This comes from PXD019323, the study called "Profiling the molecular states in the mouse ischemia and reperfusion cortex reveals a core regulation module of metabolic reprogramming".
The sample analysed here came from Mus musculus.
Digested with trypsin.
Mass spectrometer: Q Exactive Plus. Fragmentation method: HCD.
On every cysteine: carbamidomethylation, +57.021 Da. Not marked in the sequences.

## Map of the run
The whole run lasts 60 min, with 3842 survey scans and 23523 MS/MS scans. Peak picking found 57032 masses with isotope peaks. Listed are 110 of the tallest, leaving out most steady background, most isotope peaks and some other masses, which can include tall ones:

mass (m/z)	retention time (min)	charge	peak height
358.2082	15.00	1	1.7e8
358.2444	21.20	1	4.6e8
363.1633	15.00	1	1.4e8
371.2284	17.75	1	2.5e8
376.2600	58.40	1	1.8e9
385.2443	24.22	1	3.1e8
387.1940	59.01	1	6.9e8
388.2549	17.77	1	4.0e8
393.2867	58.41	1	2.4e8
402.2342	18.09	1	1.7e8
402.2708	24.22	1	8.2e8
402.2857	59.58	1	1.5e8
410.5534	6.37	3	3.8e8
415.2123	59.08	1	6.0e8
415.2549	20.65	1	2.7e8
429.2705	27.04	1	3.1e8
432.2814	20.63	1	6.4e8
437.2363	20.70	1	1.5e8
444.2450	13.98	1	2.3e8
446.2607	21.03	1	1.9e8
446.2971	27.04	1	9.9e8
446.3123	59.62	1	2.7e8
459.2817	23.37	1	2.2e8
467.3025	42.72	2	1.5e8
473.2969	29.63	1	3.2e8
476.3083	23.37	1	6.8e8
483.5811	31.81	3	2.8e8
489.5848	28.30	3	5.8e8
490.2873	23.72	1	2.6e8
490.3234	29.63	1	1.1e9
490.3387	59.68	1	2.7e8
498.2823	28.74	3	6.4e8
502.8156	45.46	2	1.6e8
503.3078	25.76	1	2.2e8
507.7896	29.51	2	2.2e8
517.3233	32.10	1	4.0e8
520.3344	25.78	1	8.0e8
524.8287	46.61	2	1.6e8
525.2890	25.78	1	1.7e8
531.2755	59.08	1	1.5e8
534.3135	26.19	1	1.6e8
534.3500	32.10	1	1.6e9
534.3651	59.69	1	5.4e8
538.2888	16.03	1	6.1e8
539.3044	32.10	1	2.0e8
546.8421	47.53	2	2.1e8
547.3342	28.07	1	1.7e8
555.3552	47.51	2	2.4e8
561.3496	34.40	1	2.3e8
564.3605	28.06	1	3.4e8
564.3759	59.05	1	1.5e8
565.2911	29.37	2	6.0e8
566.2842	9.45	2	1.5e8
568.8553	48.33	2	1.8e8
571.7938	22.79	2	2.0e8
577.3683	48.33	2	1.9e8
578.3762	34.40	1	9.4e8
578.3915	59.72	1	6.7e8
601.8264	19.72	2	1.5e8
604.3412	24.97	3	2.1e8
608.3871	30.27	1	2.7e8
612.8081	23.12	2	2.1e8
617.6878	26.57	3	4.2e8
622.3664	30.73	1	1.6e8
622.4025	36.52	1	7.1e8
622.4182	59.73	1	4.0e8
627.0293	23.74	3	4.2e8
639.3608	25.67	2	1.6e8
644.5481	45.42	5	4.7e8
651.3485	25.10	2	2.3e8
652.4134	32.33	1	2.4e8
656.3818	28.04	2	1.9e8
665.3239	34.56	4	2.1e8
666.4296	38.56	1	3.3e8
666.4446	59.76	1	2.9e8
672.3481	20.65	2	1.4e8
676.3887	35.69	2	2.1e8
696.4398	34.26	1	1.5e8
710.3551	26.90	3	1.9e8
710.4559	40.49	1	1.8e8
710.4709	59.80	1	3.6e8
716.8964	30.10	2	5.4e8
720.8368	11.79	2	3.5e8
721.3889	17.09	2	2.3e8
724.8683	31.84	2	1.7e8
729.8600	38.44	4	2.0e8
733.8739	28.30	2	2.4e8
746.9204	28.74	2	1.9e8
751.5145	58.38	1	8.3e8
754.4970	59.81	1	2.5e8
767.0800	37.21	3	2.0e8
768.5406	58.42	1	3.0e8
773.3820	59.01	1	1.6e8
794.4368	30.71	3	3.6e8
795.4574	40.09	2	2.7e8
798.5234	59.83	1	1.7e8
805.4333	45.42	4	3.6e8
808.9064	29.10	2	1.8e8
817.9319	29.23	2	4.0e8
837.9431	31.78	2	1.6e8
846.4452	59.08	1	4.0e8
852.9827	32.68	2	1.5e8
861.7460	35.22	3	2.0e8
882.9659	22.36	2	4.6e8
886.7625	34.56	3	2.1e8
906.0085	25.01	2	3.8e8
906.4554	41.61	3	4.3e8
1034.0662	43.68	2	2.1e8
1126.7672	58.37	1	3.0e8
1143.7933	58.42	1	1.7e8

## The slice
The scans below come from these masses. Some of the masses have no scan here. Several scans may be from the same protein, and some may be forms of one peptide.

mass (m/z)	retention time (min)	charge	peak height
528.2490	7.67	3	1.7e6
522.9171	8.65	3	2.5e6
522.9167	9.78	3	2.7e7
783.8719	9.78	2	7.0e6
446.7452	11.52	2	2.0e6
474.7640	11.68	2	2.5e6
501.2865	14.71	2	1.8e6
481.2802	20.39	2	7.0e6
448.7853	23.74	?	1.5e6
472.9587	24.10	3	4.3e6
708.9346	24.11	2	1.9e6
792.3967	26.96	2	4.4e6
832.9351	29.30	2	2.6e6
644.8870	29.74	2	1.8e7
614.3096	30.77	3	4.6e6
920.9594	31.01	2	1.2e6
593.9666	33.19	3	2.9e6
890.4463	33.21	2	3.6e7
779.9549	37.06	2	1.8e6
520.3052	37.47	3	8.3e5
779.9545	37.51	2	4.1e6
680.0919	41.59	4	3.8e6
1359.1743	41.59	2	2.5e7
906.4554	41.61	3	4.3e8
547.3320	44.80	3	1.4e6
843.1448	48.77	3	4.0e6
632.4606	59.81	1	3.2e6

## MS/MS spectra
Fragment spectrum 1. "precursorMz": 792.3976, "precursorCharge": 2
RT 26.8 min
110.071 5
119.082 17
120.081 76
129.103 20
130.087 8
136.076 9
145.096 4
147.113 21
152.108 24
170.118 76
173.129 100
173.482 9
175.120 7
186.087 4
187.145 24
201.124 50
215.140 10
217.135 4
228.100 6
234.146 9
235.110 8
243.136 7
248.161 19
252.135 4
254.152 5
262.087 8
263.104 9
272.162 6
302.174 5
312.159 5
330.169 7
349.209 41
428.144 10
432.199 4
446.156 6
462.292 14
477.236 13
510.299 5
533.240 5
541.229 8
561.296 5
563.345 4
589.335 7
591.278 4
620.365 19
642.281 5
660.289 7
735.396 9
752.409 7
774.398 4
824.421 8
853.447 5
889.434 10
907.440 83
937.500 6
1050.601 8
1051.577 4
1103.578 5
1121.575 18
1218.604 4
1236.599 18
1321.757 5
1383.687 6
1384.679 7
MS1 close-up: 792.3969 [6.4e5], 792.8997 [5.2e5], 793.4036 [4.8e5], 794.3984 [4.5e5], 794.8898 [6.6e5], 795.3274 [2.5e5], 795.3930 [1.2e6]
Hits:
* SLFDK(+86.04)DGDGTITTK (prob. 90%)
From: Calmodulin-1 (Calm1, P0DP26)
Marked peaks:
173.129	a2
907.440	y9
120.081	immonium F
201.124	b2
349.209	y3
187.145	TI-CO internal
147.113	y1
129.103	y1-H2O
248.161	y2
620.365	y6
1121.575	y10
1236.599	y11
462.292	y4
477.236	FDK(+86.04) internal
215.140	TI internal
889.434	y9-H2O
735.396	y7
263.104	FD internal
235.110	FD-CO internal
130.087	y1-NH3
330.169	DK(+86.04) internal
272.162	GTI internal
254.152	GTI-H2O internal
561.296	y10^2
302.174	DK(+86.04)-CO internal
563.345	y5
774.398	y8-H2O
1218.604	y11-H2O

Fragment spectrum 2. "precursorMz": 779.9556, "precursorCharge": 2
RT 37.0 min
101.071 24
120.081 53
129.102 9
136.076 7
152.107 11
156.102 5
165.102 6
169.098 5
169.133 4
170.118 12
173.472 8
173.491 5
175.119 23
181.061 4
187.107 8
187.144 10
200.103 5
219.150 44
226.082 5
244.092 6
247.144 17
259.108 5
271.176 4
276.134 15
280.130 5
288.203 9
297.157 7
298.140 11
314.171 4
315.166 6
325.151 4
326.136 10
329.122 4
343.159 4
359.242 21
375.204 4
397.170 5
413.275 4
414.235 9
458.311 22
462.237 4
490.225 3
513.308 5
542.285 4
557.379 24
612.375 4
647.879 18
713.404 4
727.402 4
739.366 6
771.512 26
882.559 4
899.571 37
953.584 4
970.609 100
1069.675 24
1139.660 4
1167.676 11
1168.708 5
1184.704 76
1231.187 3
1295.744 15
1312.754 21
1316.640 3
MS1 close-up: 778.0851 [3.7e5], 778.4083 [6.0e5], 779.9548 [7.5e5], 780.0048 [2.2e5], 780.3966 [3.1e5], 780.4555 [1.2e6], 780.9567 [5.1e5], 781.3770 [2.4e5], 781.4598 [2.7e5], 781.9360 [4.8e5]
Hits:
* VFQDVAQK(+86.04)VVALR (prob. 90%)
From: Arf-GAP with GTPase, ANK repeat and PH domain-containing protein 3 (Agap3, Q8VHH5)
Marked peaks:
970.609	y8
1184.704	y10
120.081	immonium F
219.150	a2
899.571	y7
771.512	y6
1069.675	y9
101.071	immonium Q
557.379	y5
175.119	y1
458.311	y4
1312.754	y11
359.242	y3
647.879	y11-H2O^2
247.144	b2
276.134	FQ internal
1295.744	y11-NH3
1167.676	y10-NH3
414.235	AQK(+86.04) internal
288.203	y2
244.092	QD internal
513.308	VAQK(+86.04) internal
200.103	AQ internal
953.584	y8-NH3
375.204	b3
413.275	K(+86.04)VV internal
271.176	y2-NH3

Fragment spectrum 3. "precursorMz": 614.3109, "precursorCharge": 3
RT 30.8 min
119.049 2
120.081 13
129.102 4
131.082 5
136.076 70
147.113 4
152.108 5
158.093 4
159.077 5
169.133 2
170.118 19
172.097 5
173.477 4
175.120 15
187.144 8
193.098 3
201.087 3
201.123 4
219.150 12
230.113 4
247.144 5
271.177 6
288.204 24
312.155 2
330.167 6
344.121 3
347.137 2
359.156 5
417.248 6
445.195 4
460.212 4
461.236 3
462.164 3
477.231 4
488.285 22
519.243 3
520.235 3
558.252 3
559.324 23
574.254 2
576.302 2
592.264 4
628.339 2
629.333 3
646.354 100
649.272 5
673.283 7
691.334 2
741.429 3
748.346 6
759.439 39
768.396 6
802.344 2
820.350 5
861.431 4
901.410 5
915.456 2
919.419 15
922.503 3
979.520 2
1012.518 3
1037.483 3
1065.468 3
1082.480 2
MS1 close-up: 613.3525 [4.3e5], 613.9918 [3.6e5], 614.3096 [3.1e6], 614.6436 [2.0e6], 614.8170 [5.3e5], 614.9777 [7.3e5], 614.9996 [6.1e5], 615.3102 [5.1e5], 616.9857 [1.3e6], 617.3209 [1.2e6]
Hits:
* VFDK(+86.04)DGNGYISAAELR (prob. 90%)
From: Calmodulin-1 (Calm1, P0DP26)
Marked peaks:
646.354	y6
136.076	immonium Y
759.439	y7
288.204	y2
559.324	y5
488.285	y4
919.419	b8
175.120	y1
120.081	immonium F
219.150	a2
417.248	y3
330.167	DK(+86.04) internal
271.177	y2-NH3
748.346	b6
159.077	SA internal
131.082	SA-CO internal
247.144	b2
901.410	b8-H2O
359.156	SAAE internal
158.093	y1-NH3
592.264	FDK(+86.04)D internal
445.195	DK(+86.04)D internal
201.123	IS internal
460.212	b8^2
230.113	SAA internal
922.503	y8
201.087	AE internal
344.121	DGNG internal
629.333	y6-NH3
1065.468	b9-NH3
741.429	y7-H2O
979.520	y9
1082.480	b9
576.302	b4
691.334	b5
628.339	y6-H2O

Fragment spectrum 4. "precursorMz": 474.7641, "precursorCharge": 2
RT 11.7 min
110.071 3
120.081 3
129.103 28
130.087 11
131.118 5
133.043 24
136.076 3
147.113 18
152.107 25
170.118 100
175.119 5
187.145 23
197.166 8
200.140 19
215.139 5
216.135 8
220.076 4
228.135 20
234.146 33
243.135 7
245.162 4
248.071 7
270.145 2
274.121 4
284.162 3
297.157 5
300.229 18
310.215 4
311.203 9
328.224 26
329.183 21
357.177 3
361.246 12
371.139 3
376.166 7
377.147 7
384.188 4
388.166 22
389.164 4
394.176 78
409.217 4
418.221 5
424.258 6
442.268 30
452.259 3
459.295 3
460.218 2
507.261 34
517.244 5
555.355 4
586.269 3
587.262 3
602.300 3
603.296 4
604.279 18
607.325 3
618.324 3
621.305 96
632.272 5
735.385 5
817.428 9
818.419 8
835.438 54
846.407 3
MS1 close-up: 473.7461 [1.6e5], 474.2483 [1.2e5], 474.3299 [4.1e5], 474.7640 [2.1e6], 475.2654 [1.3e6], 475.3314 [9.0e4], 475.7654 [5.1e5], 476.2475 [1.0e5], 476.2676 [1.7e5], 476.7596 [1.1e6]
Hits:
* LK(+86.04)NLCSK (prob. 90%)
From: Serine--tRNA ligase, cytoplasmic (Sars1, P26638)
Marked peaks:
621.305	y5
394.176	y3
835.438	y6
507.261	y4
234.146	y2
442.268	b3
129.103	y1-H2O
328.224	b2
133.043	immonium C(cam)
388.166	NLC internal
329.183	K(+86.04)N internal
228.135	NL internal
200.140	NL-CO internal
147.113	y1
300.229	a2
604.279	y5-NH3
130.087	y1-NH3
817.428	y6-H2O
216.135	y2-H2O
248.071	CS internal
377.147	y3-NH3
376.166	y3-H2O
424.258	b3-H2O
418.221	y6^2
274.121	LC internal
603.296	y5-H2O
409.217	y6-H2O^2
220.076	CS-CO internal
310.215	b2-H2O
555.355	b4
602.300	K(+86.04)NLC internal

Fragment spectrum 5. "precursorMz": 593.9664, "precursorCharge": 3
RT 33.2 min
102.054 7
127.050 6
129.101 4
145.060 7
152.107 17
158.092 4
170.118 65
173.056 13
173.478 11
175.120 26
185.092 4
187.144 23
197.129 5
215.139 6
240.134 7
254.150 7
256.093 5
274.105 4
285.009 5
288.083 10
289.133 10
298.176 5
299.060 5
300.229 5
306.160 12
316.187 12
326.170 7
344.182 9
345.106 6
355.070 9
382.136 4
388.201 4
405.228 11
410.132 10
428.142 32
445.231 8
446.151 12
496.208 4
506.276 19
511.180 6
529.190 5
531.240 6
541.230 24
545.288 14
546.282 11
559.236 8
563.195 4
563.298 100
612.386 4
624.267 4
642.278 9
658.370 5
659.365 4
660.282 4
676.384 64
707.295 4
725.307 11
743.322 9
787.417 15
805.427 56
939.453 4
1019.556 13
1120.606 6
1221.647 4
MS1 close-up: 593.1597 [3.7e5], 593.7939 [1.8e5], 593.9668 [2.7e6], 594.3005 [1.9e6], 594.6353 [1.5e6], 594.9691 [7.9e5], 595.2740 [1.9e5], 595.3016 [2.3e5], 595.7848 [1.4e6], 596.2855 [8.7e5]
Hits:
* DGDGTITTK(+86.04)ELGTVMR (prob. 90%)
From: Calmodulin-1 (Calm1, P0DP26)
Marked peaks:
563.298	y5
676.384	y6
805.427	y7
428.142	b5-H2O
175.120	y1
541.230	b6-H2O
187.144	TI-CO internal
506.276	y4
787.417	y7-H2O
545.288	y5-H2O
173.056	b2
1019.556	y8
306.160	y2
316.187	TK(+86.04) internal
446.151	b5
405.228	y3
289.133	y2-NH3
288.083	b3
743.322	b8-H2O
642.278	b7-H2O
344.182	K(+86.04)E internal
445.231	TK(+86.04)E internal
559.236	b6
326.170	K(+86.04)E-H2O internal
145.060	a2
102.054	immonium E
215.139	TI internal
1120.606	y9
531.240	a6
345.106	b4
658.370	y6-H2O
298.176	TK(+86.04)-H2O internal
197.129	TI-H2O internal
256.093	DGT-H2O internal
1221.647	y10
158.092	y1-NH3
660.282	b7
274.105	DGT internal
388.201	y3-NH3

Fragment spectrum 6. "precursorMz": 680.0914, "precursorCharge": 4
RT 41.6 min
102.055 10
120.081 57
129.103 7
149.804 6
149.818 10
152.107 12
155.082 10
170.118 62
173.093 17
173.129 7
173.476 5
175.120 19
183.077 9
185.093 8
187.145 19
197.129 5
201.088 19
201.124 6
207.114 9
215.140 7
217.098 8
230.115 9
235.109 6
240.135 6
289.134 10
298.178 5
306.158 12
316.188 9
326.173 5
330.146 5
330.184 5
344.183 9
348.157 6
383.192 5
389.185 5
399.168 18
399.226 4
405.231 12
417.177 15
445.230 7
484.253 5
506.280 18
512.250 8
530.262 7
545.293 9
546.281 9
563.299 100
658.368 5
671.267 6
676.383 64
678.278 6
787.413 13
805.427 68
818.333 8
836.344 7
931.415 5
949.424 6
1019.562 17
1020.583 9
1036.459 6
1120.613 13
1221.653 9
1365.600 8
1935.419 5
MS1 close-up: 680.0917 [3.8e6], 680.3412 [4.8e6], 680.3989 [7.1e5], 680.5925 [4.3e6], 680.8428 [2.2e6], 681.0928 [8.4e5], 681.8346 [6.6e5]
Against scan 5, this peptide measures about 937.46 Da heavier. Recurring here: scan 5's y3, y4, y5, y6, y7, y8, y9 and y10.
Hits:
* EAFSLFDKDGDGTITTK(+86.04)ELGTVMR (prob. 90%)
From: Calmodulin-1 (Calm1, P0DP26)
Marked peaks:
563.299	y5
805.427	y7
676.383	y6
120.081	immonium F
175.120	y1
187.145	TI-CO internal
201.088	b2
506.280	y4
1019.562	y8
173.093	a2
417.177	b4-H2O
1120.613	y9
787.413	y7-H2O
306.158	y2
405.231	y3
102.055	a1
289.134	y2-NH3
207.114	FS-CO internal
183.077	b2-H2O
344.183	K(+86.04)E internal
546.281	y5-NH3
1221.653	y10
545.293	y5-H2O
316.188	TK(+86.04) internal
217.098	FS-H2O internal
1365.600	b13-H2O
530.262	b5-H2O
173.129	SL-CO internal
445.230	TK(+86.04)E internal
215.140	TI internal
201.124	SL internal
348.157	b3
1036.459	b9-NH3
235.109	FS internal
330.146	b3-H2O
197.129	TI-H2O internal
389.185	GTVM internal
298.178	TK(+86.04)-H2O internal
326.173	K(+86.04)E-H2O internal
658.368	y6-H2O
330.184	y6-NH3^2

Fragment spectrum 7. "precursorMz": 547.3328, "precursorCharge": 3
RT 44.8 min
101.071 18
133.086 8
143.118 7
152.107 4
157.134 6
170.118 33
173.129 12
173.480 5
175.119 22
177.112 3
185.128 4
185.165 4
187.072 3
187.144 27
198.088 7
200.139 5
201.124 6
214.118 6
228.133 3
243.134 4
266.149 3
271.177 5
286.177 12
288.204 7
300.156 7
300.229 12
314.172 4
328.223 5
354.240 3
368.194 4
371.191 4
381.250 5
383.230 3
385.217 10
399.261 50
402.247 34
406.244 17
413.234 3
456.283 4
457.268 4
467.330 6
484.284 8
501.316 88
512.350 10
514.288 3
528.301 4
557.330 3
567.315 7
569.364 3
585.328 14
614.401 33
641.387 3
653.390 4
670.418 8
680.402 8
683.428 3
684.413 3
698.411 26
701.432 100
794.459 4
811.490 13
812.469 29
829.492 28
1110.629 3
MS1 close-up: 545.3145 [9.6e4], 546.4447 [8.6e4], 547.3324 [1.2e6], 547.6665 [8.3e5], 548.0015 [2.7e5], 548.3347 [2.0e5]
Hits:
* LAK(+86.04)IEGLQSLVNLR (prob. 90%)
From: Protein phosphatase 1 regulatory subunit 7 (Ppp1r7, Q3UM45)
Marked peaks:
701.432	y6
501.316	y4
399.261	b3
402.247	y3
614.401	y5
812.469	y7-NH3
829.492	y7
698.411	b6
175.119	y1
101.071	immonium Q
811.490	b7
286.177	AK(+86.04) internal
300.229	K(+86.04)I-CO internal
173.129	SL-CO internal
512.350	b4
385.217	y3-NH3
670.418	a6
680.402	b6-H2O
484.284	y4-NH3
300.156	IEG internal
288.204	y2
201.124	SL internal
157.134	a2
214.118	VN internal
271.177	y2-NH3
200.139	NL-CO internal
381.250	b3-H2O
328.223	K(+86.04)I internal
243.134	IE internal
457.268	K(+86.04)IE internal
185.128	b2
528.301	AK(+86.04)IE internal
514.288	K(+86.04)IEG internal
641.387	b5
683.428	y6-H2O
187.072	EG internal
1110.629	y10-H2O
228.133	NL internal

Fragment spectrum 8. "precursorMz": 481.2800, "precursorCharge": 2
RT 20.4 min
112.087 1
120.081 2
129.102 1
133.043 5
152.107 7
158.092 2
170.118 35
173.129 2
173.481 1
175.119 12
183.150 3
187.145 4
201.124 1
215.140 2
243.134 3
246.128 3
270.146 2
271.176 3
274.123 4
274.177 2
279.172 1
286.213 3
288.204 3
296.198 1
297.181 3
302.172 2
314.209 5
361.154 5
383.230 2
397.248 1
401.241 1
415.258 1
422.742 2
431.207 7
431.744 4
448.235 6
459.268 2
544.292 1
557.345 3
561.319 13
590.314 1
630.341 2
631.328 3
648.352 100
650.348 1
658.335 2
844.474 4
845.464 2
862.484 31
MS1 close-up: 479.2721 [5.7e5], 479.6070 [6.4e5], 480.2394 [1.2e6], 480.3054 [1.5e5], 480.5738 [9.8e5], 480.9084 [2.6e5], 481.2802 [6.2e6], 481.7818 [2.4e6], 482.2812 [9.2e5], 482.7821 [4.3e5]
Hits:
* VK(+86.04)SLCLR (prob. 90%)
From: Protein phosphatase 1 regulatory subunit 7 (Ppp1r7, Q3UM45)
Marked peaks:
648.352	y5
862.484	y6
561.319	y4
175.119	y1
431.207	y3-NH3
448.235	y3
133.043	immonium C(cam)
314.209	b2
361.154	SLC internal
844.474	y6-H2O
274.123	LC internal
431.744	y6^2
297.181	b2-NH3
286.213	a2
288.204	y2
246.128	LC-CO internal
271.176	y2-NH3
631.328	y5-NH3
302.172	K(+86.04)S internal
845.464	y6-NH3
630.341	y5-H2O
422.742	y6-H2O^2
158.092	y1-NH3
173.129	SL-CO internal
383.230	b3-H2O
274.177	K(+86.04)S-CO internal
401.241	b3
201.124	SL internal
397.248	K(+86.04)SL-H2O internal
296.198	b2-H2O
544.292	y4-NH3
112.087	immonium R-NH3
415.258	K(+86.04)SL internal

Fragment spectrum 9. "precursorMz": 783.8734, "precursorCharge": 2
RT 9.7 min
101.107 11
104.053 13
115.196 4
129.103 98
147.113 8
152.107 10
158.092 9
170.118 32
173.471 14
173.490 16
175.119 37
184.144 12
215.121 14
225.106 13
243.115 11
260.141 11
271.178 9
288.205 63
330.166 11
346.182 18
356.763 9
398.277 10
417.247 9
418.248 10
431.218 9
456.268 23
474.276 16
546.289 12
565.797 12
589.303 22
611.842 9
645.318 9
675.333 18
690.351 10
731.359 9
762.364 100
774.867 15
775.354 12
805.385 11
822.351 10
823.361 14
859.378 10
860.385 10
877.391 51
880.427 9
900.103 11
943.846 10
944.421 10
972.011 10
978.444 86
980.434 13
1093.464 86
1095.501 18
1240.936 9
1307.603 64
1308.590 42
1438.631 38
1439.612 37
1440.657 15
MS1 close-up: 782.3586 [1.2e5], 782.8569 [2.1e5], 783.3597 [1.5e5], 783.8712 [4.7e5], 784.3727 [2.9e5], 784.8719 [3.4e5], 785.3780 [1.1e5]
Hits:
* KMK(+86.04)DTDSEEEIR (prob. 90%)
From: Calmodulin-1 (Calm1, P0DP26) (or a close relative)
Marked peaks:
762.364	y6
978.444	y8
1093.464	y9
1307.603	y10
288.205	y2
877.391	y7
1438.631	y11
175.119	y1
456.268	b3-H2O
589.303	b4
675.333	y5
346.182	MK(+86.04) internal
474.276	b3
774.867	prec-H2O^2
104.053	immonium M
775.354	prec-NH3^2
546.289	y4
330.166	K(+86.04)D internal
260.141	b2
101.107	a1
805.385	b6
243.115	b2-NH3
860.385	y7-H2O iso1
690.351	b5
859.378	y7-H2O
431.218	K(+86.04)DT internal
158.092	y1-NH3
271.178	y2-NH3
417.247	y3

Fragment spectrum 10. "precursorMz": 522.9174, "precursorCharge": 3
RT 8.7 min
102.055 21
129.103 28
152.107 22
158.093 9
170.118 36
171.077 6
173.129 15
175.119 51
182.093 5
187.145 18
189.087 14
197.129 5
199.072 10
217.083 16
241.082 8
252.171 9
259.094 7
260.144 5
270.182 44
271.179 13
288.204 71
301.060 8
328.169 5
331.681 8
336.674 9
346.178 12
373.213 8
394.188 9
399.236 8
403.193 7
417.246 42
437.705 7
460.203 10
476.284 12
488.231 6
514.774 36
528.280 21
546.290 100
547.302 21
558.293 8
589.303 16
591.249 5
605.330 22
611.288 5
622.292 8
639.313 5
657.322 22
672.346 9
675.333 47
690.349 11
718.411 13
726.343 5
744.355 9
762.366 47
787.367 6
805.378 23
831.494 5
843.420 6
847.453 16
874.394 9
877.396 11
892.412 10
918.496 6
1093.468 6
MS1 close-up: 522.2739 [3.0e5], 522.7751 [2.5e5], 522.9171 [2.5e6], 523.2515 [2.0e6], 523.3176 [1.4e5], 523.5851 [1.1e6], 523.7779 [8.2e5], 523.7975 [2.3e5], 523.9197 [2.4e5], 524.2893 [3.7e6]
The same neutral mass as scan 9, at another charge. Shared peaks include that scan's y1, y2, y3, y4, y5, y6, y7 and y9.
Hits:
* KMK(+86.04)DTDSEEEIR (prob. 70%)
* K(+86.04)MKDTDSEEEIR (prob. 20%)
Positional isomers that this scan does not fully resolve.
From: Calmodulin-1 (Calm1, P0DP26) (or a close relative)
Marked peaks under the best match:
546.290	y4
288.204	y2
175.119	y1
675.333	y5
762.366	y6
417.246	y3
805.378	b6
657.322	y5-H2O
102.055	immonium E
528.280	y4-H2O
589.303	b4
217.083	DT internal
189.087	DT-CO internal
271.179	y2-NH3
346.178	MK(+86.04) internal
877.396	y7
690.349	b5
892.412	b7
199.072	DT-H2O internal
744.355	y6-H2O
336.674	b5-H2O^2
158.093	y1-NH3
394.188	b6-H2O^2
672.346	b5-H2O
874.394	b7-H2O
241.082	EE-H2O internal
399.236	y3-H2O
259.094	EE internal
403.193	b6^2
437.705	b7-H2O^2
787.367	b6-H2O
1093.468	y9
260.144	b2

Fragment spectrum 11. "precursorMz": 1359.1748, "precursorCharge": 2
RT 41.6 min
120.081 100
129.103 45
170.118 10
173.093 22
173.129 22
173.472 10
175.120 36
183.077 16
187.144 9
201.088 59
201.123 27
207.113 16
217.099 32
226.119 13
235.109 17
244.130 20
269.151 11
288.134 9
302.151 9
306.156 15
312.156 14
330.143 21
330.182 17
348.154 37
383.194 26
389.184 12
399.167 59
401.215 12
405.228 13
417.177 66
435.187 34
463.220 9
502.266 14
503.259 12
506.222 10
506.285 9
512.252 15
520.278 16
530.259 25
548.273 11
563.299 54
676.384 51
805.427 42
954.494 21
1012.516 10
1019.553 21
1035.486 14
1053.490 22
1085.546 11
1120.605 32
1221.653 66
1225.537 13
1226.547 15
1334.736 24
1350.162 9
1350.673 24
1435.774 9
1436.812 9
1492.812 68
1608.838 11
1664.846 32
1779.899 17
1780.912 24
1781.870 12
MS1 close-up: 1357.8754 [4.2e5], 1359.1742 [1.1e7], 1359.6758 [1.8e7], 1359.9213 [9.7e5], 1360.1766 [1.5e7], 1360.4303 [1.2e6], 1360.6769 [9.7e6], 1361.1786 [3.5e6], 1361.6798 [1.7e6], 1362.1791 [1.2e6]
The same neutral mass as scan 6, at another charge and at about the same time. Shared peaks include scan 6's y2, y3, y5, y6, y7, y8, y9 and y10.
Hits:
* EAFSLFDKDGDGTITTK(+86.04)ELGTVMR (prob. 90%)
From: Calmodulin-1 (Calm1, P0DP26)
Marked peaks:
120.081	immonium F
1492.812	y13
417.177	b4-H2O
1221.653	y10
201.088	b2
563.299	y5
676.384	y6
805.427	y7
348.154	b3
175.120	y1
435.187	b4
1120.605	y9
217.099	FS-H2O internal
1664.846	y15
201.123	SL internal
530.259	b5-H2O
1780.912	y16 iso1
1350.673	prec-NH3^2
1334.736	y11
173.129	SL-CO internal
1053.490	b9
173.093	a2
1019.553	y8
330.143	b3-H2O
954.494	y17^2
244.130	DK internal
235.109	FS internal
1779.899	y16
183.077	b2-H2O
207.113	FS-CO internal
520.278	a5
306.156	y2
1226.547	b11 iso1
1035.486	b9-H2O
405.228	y3
1225.537	b11
389.184	GTVM internal
1085.546	y19^2
548.273	b5
506.222	FDKD internal
463.220	SLFD internal
1435.774	y12
1350.162	prec-H2O^2

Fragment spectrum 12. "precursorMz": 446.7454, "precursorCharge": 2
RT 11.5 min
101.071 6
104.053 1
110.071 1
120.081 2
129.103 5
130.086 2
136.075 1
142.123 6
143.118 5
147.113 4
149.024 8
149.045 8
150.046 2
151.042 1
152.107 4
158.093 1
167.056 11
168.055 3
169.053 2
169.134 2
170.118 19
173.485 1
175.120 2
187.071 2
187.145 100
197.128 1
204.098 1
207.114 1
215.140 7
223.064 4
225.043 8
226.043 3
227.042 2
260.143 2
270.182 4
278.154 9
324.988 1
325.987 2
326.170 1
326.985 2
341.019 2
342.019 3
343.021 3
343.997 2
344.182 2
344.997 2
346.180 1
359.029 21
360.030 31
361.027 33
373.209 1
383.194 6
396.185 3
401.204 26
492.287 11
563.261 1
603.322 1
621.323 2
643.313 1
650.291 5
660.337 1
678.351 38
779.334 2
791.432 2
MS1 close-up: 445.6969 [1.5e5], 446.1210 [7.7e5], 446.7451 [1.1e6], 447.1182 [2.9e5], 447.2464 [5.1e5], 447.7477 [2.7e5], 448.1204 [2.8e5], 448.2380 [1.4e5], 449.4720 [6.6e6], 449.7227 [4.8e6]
Hits:
* TIGEK(+86.04)MK (prob. 90%)
From: Serine--tRNA ligase, cytoplasmic (Sars1, P26638) (or a close relative)
Marked peaks:
187.145	a2
678.351	y5
401.204	b4
492.287	y3
278.154	y2
215.140	b2
383.194	b4-H2O
129.103	y1-H2O
147.113	y1
791.432	y6
130.086	y1-NH3
260.143	y2-H2O
621.323	y4
344.182	EK(+86.04) internal
187.071	GE internal
660.337	y5-H2O
346.180	K(+86.04)M internal
373.209	a4
326.170	EK(+86.04)-H2O internal
104.053	immonium M
197.128	b2-H2O
603.322	y4-H2O

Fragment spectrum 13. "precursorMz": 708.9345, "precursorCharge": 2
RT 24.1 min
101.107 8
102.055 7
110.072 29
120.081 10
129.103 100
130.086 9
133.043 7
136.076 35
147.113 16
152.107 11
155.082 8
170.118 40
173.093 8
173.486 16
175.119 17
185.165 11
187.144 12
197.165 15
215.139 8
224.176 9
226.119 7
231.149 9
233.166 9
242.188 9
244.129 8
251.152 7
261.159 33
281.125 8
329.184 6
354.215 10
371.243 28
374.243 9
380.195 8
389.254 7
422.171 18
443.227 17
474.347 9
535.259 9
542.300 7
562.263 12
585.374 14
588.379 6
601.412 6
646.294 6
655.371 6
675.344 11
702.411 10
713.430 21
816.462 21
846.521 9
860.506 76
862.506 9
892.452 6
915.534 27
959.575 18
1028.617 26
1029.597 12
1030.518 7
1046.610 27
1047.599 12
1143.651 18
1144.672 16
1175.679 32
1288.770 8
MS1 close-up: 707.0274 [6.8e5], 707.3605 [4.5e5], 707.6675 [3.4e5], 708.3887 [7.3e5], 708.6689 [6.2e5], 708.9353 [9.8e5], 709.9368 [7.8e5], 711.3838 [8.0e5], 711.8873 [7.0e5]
Hits:
* KLFLVNNK(+86.04)INK (prob. 90%)
From: Protein phosphatase 1 regulatory subunit 7 (Ppp1r7, Q3UM45)
Marked peaks:
129.103	y1-H2O
261.159	y2
1175.679	y9
371.243	b3-H2O
915.534	y7
1028.617	y8
816.462	y6
443.227	NNK(+86.04) internal
147.113	y1
120.081	immonium F
224.176	b2-H2O
374.243	y3
130.086	y1-NH3
242.188	b2
244.129	y2-NH3
101.107	a1
1288.770	y10
542.300	VNNK(+86.04) internal
389.254	b3
601.412	b5
588.379	y4

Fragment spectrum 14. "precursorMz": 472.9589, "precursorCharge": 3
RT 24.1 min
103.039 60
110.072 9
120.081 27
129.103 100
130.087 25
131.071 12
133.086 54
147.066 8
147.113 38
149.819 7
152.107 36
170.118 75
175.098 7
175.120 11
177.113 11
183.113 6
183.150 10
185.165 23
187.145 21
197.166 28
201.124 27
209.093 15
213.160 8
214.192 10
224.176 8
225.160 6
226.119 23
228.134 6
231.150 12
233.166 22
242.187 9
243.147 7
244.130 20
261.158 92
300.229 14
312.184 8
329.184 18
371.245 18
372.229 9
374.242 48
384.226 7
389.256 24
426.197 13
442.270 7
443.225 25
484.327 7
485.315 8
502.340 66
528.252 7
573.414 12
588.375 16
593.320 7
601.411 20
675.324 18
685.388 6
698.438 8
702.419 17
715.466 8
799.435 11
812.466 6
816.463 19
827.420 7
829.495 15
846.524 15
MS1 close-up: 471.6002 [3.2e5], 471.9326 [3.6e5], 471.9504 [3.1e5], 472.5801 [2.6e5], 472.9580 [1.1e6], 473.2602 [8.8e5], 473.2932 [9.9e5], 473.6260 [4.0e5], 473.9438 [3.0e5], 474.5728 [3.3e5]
The same neutral mass as scan 13, in a different charge state and at about the same time. Shared peaks include scan 13's b2, b3, b5, y1, y2, y3, y4 and y6.
Hits:
* KLFLVNNK(+86.04)INK (prob. 90%)
From: Protein phosphatase 1 regulatory subunit 7 (Ppp1r7, Q3UM45)
Marked peaks:
129.103	y1-H2O
261.158	y2
502.340	b4
374.242	y3
147.113	y1
120.081	immonium F
443.225	NNK(+86.04) internal
130.087	y1-NH3
389.256	b3
185.165	LV-CO internal
244.130	y2-NH3
601.411	b5
816.463	y6
371.245	b3-H2O
329.184	NK(+86.04) internal
702.419	y5
588.375	y4
829.495	b7
573.414	a5
799.435	y6-NH3
214.192	a2
242.187	b2
372.229	b3-NH3
485.315	b4-NH3
224.176	b2-H2O
213.160	LV internal
484.327	b4-H2O
442.270	NK(+86.04)I internal
243.147	y2-H2O
812.466	b7-NH3
225.160	b2-NH3
228.134	IN internal
685.388	y5-NH3

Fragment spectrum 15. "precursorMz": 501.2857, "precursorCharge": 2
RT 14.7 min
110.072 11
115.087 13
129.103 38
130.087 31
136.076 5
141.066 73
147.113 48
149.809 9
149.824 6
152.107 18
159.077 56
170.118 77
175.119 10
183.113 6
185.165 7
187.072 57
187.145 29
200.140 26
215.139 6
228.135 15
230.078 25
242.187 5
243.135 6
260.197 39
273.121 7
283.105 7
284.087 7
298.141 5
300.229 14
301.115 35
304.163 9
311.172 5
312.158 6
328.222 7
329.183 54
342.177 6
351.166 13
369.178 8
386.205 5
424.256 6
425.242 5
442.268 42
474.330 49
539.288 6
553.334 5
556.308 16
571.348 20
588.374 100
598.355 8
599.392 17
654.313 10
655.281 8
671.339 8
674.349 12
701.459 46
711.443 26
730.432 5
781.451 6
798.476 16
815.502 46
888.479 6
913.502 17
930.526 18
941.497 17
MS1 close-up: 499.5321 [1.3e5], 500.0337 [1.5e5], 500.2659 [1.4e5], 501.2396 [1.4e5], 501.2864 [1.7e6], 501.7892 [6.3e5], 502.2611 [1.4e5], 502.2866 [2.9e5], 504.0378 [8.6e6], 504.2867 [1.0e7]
Hits:
* ADNLNK(+86.04)LK (prob. 90%)
From: Serine--tRNA ligase, cytoplasmic (Sars1, P26638)
Marked peaks:
588.374	y4
187.072	b2
159.077	a2
329.183	NK(+86.04) internal
474.330	y3
147.113	y1
701.459	y5
815.502	y6
442.268	LNK(+86.04) internal
260.197	y2
129.103	y1-H2O
301.115	b3
130.087	y1-NH3
200.140	NL-CO internal
230.078	DN internal
571.348	y4-NH3
930.526	y7
913.502	y7-NH3
556.308	NLNK(+86.04) internal
798.476	y6-NH3
228.135	NL internal
300.229	K(+86.04)L-CO internal
328.222	K(+86.04)L internal
284.087	b3-NH3
283.105	b3-H2O
273.121	a3
342.177	NLN internal
242.187	y2-H2O

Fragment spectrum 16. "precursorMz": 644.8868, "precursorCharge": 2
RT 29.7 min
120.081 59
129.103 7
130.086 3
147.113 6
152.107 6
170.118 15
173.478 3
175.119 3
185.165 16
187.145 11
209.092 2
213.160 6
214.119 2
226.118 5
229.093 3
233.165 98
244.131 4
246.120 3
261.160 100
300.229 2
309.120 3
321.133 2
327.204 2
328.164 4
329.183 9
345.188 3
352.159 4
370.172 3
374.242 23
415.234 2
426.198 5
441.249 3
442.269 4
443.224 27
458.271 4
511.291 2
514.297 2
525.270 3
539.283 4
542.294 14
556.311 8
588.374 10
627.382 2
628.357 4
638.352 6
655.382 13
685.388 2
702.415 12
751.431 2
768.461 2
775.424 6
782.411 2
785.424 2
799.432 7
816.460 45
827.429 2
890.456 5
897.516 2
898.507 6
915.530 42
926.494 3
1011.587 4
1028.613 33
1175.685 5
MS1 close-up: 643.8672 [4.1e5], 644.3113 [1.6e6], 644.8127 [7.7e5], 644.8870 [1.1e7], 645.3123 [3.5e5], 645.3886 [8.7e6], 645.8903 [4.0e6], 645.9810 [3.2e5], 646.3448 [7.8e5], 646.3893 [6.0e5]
Compared with scan 13, the neutral mass is about 128.10 Da lighter. The peaks in common include that scan's y1, y4, y6 and y9. Moved by the same mass: scan 13's b3 to 261.160 (b2 here).
Hits:
* LFLVNNK(+86.04)INK (prob. 55%)
From: Protein phosphatase 1 regulatory subunit 7 (Ppp1r7, Q3UM45), if the peptide is right
Marked peaks:
261.160	b2
233.165	a2
120.081	immonium F
816.460	y6
915.530	b7
1028.613	b8
443.224	NNK(+86.04) internal
374.242	b3
185.165	LV-CO internal
542.294	VNNK(+86.04) internal
702.415	y5
588.374	y4
329.183	NK(+86.04) internal
556.311	NNK(+86.04)I internal
129.103	y1-H2O
799.432	y6-NH3
213.160	LV internal
147.113	y1
898.507	b7-NH3
1175.685	y9
458.271	b7^2
442.269	NK(+86.04)I internal
1011.587	b8-NH3
328.164	VNN internal
244.131	y2-NH3
441.249	LVNN internal
130.086	y1-NH3
229.093	NN internal
685.388	y5-NH3
214.119	VN internal
897.516	b7-H2O
327.204	LVN internal

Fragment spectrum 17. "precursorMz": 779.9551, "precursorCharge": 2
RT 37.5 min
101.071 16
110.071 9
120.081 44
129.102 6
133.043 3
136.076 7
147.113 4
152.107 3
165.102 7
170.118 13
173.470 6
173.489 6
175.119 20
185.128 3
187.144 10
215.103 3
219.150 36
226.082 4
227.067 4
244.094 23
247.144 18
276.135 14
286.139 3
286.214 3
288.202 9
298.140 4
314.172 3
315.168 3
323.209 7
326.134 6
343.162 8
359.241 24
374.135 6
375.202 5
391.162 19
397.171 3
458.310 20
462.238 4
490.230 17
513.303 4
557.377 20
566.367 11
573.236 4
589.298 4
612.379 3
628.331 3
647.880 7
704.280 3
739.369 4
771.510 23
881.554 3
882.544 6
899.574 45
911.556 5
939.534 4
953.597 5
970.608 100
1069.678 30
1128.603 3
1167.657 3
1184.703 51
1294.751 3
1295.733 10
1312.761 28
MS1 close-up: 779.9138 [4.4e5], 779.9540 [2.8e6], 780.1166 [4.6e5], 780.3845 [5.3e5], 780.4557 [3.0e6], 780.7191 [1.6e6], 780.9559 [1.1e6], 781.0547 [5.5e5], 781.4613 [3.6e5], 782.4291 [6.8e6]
Same precursor as scan 2 and at about the same time. The peaks in common include scan 2's y4, y5, y6, y7, y8, y9, y10 and y11.
Hits:
* VFQDVAQK(+86.04)VVALR (prob. 90%)
From: Arf-GAP with GTPase, ANK repeat and PH domain-containing protein 3 (Agap3, Q8VHH5)
Marked peaks:
970.608	y8
1184.703	y10
899.574	y7
120.081	immonium F
219.150	a2
1069.678	y9
1312.761	y11
359.241	y3
244.094	QD internal
771.510	y6
175.119	y1
557.377	y5
458.310	y4
391.162	FQD internal
247.144	b2
490.230	b4
101.071	immonium Q
276.135	FQ internal
1295.733	y11-NH3
288.202	y2
343.162	QDV internal
647.880	y11-H2O^2
882.544	y7-NH3
375.202	b3
513.303	VAQK(+86.04) internal
462.238	a4
589.298	b5
1294.751	y11-H2O
215.103	DV internal
286.139	DVA internal
185.128	AL internal

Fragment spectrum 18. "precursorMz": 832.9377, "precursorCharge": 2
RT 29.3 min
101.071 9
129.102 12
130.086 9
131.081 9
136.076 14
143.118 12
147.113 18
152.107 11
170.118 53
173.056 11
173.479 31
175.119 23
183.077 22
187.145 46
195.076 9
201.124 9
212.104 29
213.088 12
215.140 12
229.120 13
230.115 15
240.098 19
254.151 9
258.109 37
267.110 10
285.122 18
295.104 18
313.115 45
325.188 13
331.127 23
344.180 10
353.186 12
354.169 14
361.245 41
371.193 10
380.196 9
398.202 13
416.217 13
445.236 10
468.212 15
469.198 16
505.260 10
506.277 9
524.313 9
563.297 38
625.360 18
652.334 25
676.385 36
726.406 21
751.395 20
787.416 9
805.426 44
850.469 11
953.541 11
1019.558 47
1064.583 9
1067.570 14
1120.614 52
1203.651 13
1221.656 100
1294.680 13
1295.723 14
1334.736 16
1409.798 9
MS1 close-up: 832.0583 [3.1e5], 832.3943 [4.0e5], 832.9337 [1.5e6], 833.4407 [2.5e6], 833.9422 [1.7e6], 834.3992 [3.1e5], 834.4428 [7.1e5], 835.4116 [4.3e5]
Against scan 5, this peptide measures about 115.02 Da lighter. The peaks in common include that scan's y1, y4, y5, y6, y7, y8, y9 and y10. Moved by the same mass: that scan's b5 to 331.127 (b4 here).
Hits:
* GDGTITTK(+86.04)ELGTVMR (prob. 90%)
From: Calmodulin-1 (Calm1, P0DP26)
Marked peaks:
1221.656	y10
1120.614	y9
1019.558	y8
313.115	b4-H2O
805.426	y7
563.297	y5
676.385	y6
175.119	y1
331.127	b4
1334.736	y11
1203.651	y10-H2O
173.056	b2
506.277	y4
787.416	y7-H2O

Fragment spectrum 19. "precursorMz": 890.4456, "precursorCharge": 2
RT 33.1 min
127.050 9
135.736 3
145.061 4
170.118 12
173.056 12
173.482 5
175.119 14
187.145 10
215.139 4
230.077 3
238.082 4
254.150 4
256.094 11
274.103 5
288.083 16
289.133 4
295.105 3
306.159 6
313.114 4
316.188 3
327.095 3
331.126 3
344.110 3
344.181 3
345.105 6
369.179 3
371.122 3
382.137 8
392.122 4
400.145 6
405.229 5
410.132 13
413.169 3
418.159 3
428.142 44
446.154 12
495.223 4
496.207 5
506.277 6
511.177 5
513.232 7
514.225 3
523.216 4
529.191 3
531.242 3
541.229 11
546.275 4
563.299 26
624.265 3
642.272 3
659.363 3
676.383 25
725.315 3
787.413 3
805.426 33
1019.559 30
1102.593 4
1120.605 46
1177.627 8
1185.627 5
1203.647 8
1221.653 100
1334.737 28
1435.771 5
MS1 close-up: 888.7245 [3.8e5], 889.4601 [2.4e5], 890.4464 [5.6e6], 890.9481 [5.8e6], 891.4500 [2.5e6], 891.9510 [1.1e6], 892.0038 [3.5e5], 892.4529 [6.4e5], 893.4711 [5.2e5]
Same neutral mass as scan 5, in a different charge state and at about the same time. The peaks in common include scan 5's y3, y4, y5, y6, y7, y8, y9 and y10.
Hits:
* DGDGTITTK(+86.04)ELGTVMR (prob. 90%)
From: Calmodulin-1 (Calm1, P0DP26)
Marked peaks:
1221.653	y10
1120.605	y9
428.142	b5-H2O
805.426	y7
1019.559	y8
1334.737	y11
563.299	y5
676.383	y6
288.083	b3
175.119	y1
446.154	b5
173.056	b2
541.229	b6-H2O
256.094	DGT-H2O internal
187.145	TI-CO internal
1203.647	y10-H2O
306.159	y2
345.105	b4
506.277	y4
405.229	y3
274.103	DGT internal
546.275	y5-NH3
1102.593	y9-H2O
145.061	a2
289.133	y2-NH3
215.139	TI internal
316.188	TK(+86.04) internal
642.272	b7-H2O
230.077	GDG internal
344.181	K(+86.04)E internal
418.159	a5
331.126	GDGT internal
327.095	b4-H2O
787.413	y7-H2O
659.363	y6-NH3

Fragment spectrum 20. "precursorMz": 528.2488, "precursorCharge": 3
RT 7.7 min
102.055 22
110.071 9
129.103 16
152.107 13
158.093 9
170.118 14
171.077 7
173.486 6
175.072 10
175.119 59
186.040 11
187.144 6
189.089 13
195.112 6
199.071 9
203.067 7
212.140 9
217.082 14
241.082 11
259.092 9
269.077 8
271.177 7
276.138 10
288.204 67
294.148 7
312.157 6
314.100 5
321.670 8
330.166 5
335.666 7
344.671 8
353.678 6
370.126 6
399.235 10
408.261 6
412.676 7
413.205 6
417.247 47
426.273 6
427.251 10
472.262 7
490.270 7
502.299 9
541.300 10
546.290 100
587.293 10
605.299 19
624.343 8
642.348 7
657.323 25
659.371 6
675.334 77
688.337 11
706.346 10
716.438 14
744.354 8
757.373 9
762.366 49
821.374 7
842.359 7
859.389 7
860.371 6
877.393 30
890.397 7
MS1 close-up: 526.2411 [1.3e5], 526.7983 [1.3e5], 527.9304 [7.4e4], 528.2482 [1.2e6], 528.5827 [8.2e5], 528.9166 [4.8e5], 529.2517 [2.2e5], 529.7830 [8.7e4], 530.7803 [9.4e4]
Compared with scan 9, this peptide measures about 15.99 Da heavier. Recurring here: scan 9's y1, y2, y3, y4, y5, y6 and y7. Shifted by that mass: that scan's b2 to 276.138, b3 to 490.270, b4 to 605.299, b5 to 706.346, b6 to 821.374.
Hits:
* KM(+15.99)K(+86.04)DTDSEEEIR (prob. 90%)
From: Calmodulin-1 (Calm1, P0DP26) (or a close relative)
Marked peaks:
546.290	y4
675.334	y5
288.204	y2
175.119	y1
762.366	y6
417.247	y3
877.393	y7
657.323	y5-H2O
102.055	immonium E
605.299	b4
217.082	DT internal
189.089	DT-CO internal
241.082	EE-H2O internal
688.337	b5-H2O
399.235	y3-H2O
175.072	DS-CO internal
541.300	b4-CH4SO
587.293	b4-H2O
706.346	b5
276.138	b2
158.093	y1-NH3
199.071	DT-H2O internal
212.140	b2-CH4SO
757.373	b6-CH4SO
259.092	EE internal
744.354	y6-H2O
344.671	b5-H2O^2
890.397	b7-H2O
203.067	DS internal
490.270	b3
271.177	y2-NH3
294.148	b4-H2O^2
642.348	b5-CH4SO
859.389	y7-H2O
821.374	b6
472.262	b3-H2O
353.678	b5^2
426.273	b3-CH4SO
860.371	y7-NH3
330.166	K(+86.04)D internal

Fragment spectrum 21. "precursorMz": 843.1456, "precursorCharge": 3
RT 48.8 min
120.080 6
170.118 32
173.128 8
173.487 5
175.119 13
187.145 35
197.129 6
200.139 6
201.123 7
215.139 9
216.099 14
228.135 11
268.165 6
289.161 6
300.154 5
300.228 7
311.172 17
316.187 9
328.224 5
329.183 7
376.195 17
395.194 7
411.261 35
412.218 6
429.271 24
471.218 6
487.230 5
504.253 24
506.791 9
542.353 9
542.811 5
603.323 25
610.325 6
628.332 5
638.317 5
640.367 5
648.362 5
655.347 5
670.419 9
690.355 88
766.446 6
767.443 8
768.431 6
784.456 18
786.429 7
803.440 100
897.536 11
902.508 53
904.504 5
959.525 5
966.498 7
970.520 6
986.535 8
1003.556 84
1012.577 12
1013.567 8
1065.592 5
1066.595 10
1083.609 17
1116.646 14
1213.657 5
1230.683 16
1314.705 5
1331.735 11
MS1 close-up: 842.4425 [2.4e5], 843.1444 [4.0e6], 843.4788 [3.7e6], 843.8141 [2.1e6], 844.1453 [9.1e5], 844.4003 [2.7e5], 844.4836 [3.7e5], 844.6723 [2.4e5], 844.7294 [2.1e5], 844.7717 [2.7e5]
Hits:
* ITK(+86.04)LQNLDALTNLTVLSVQSNR (prob. 90%)
From: Protein phosphatase 1 regulatory subunit 7 (Ppp1r7, Q3UM45)
Marked peaks:
803.440	y7
690.355	y6
1003.556	y9
902.508	y8
411.261	b3-H2O
187.145	a2
603.323	y5
504.253	y4
429.271	b3
784.456	b6
311.172	LTN-H2O internal
376.195	y3
1083.609	b9
1230.683	y11
216.099	TN internal
1116.646	y10
175.119	y1
1012.577	b8
897.536	b7
228.135	NL internal
1331.735	y12
1066.595	b9-NH3
506.791	b8^2
316.187	TK(+86.04) internal
215.139	b2
670.419	b5
542.353	b4
767.443	b6-NH3
173.128	TV-CO internal
986.535	y9-NH3
329.183	LTN internal
300.228	K(+86.04)L-CO internal
201.123	TV internal
289.161	y2
471.218	QNLD internal
766.446	b6-H2O
197.129	b2-H2O
200.139	NL-CO internal
300.154	LDA internal
487.230	y4-NH3
1065.592	b9-H2O
1213.657	y11-NH3
1314.705	y12-NH3
640.367	b11-H2O^2
328.224	K(+86.04)L internal

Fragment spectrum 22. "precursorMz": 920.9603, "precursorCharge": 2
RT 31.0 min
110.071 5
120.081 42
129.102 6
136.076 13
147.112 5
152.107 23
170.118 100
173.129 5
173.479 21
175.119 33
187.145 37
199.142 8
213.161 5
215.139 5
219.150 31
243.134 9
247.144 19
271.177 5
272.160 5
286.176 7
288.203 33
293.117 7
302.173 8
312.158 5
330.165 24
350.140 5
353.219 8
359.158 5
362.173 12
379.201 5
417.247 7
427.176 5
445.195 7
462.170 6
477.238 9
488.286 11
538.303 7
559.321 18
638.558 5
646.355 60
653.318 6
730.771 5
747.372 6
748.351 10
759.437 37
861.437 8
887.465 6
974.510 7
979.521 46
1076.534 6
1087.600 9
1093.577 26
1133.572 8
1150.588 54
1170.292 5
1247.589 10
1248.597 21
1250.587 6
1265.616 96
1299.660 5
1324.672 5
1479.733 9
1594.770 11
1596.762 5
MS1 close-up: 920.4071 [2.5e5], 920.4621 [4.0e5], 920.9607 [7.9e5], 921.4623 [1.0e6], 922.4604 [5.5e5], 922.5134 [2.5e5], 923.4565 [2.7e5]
The same neutral mass as scan 3, in a different charge state and at about the same time. The peaks in common include that scan's y1, y2, y3, y4, y5, y6, y7 and y9.
Hits:
* VFDK(+86.04)DGNGYISAAELR (prob. 90%)
From: Calmodulin-1 (Calm1, P0DP26)
Marked peaks:
1265.616	y12
646.355	y6
1150.588	y11
979.521	y9
120.081	immonium F
759.437	y7
288.203	y2
175.119	y1
219.150	a2
1093.577	y10
330.165	DK(+86.04) internal
1248.597	y12-NH3
247.144	b2
559.321	y5
136.076	immonium Y
362.173	b3
1594.770	y14
488.286	y4
748.351	b6
1247.589	y12-H2O
243.134	EL internal
1479.733	y13
477.238	FDK(+86.04) internal
1133.572	y11-NH3
302.173	DK(+86.04)-CO internal
445.195	DK(+86.04)D internal
417.247	y3
1076.534	y10-NH3
215.139	EL-CO internal
272.160	ISA internal
271.177	y2-NH3
359.158	SAAE internal

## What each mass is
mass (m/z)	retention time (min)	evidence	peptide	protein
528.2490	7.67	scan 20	KM(+15.99)K(+86.04)DTDSEEEIR	Calm1 (or a close relative)
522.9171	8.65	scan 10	KMK(+86.04)DTDSEEEIR (site uncertain)	Calm1 (or a close relative)
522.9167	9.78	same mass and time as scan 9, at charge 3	KMK(+86.04)DTDSEEEIR	Calm1 (or a close relative)
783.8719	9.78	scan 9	KMK(+86.04)DTDSEEEIR	Calm1 (or a close relative)
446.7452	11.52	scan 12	TIGEK(+86.04)MK	Sars1 (or a close relative)
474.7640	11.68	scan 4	LK(+86.04)NLCSK	Sars1
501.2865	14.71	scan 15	ADNLNK(+86.04)LK	Sars1
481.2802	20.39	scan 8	VK(+86.04)SLCLR	Ppp1r7
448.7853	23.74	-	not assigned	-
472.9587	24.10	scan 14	KLFLVNNK(+86.04)INK	Ppp1r7
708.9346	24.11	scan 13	KLFLVNNK(+86.04)INK	Ppp1r7
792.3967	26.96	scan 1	SLFDK(+86.04)DGDGTITTK	Calm1
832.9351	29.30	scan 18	GDGTITTK(+86.04)ELGTVMR	Calm1
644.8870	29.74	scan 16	LFLVNNK(+86.04)INK (uncertain)	Ppp1r7, if the peptide is right
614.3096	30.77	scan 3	VFDK(+86.04)DGNGYISAAELR	Calm1
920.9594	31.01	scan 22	VFDK(+86.04)DGNGYISAAELR	Calm1
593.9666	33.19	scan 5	DGDGTITTK(+86.04)ELGTVMR	Calm1
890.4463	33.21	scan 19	DGDGTITTK(+86.04)ELGTVMR	Calm1
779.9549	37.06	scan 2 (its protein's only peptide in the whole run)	VFQDVAQK(+86.04)VVALR	Agap3 (rests on one peptide)
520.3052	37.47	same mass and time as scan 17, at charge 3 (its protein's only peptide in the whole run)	VFQDVAQK(+86.04)VVALR	Agap3 (rests on one peptide)
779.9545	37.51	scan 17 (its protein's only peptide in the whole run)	VFQDVAQK(+86.04)VVALR	Agap3 (rests on one peptide)
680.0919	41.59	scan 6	EAFSLFDKDGDGTITTK(+86.04)ELGTVMR	Calm1
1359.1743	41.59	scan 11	EAFSLFDKDGDGTITTK(+86.04)ELGTVMR	Calm1
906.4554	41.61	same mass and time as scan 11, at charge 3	EAFSLFDKDGDGTITTK(+86.04)ELGTVMR	Calm1
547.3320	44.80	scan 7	LAK(+86.04)IEGLQSLVNLR	Ppp1r7
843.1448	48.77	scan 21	ITK(+86.04)LQNLDALTNLTVLSVQSNR	Ppp1r7
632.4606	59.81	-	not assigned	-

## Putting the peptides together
- Scans 1, 3, 5, 6, 9, 10, 11, 18, 19, 20 and 22: 6 peptides of Calmodulin-1 (Calm1, P0DP26). These scans cover residues 15-38, 76-87 and 92-107 of its 149 residues. 1 of the peptides could also come from a close relative.
- Scans 4, 12 and 15: 3 peptides of Serine--tRNA ligase, cytoplasmic (Sars1, P26638). These scans cover residues 50-69 of its 512 residues. 1 of the peptides could also come from a close relative.
- Scans 7, 8, 13, 14 and 21: 4 peptides of Protein phosphatase 1 regulatory subunit 7 (Ppp1r7, Q3UM45). These scans cover residues 101-107, 169-179 and 221-256 of its 361 residues. Scan 16 may belong here too.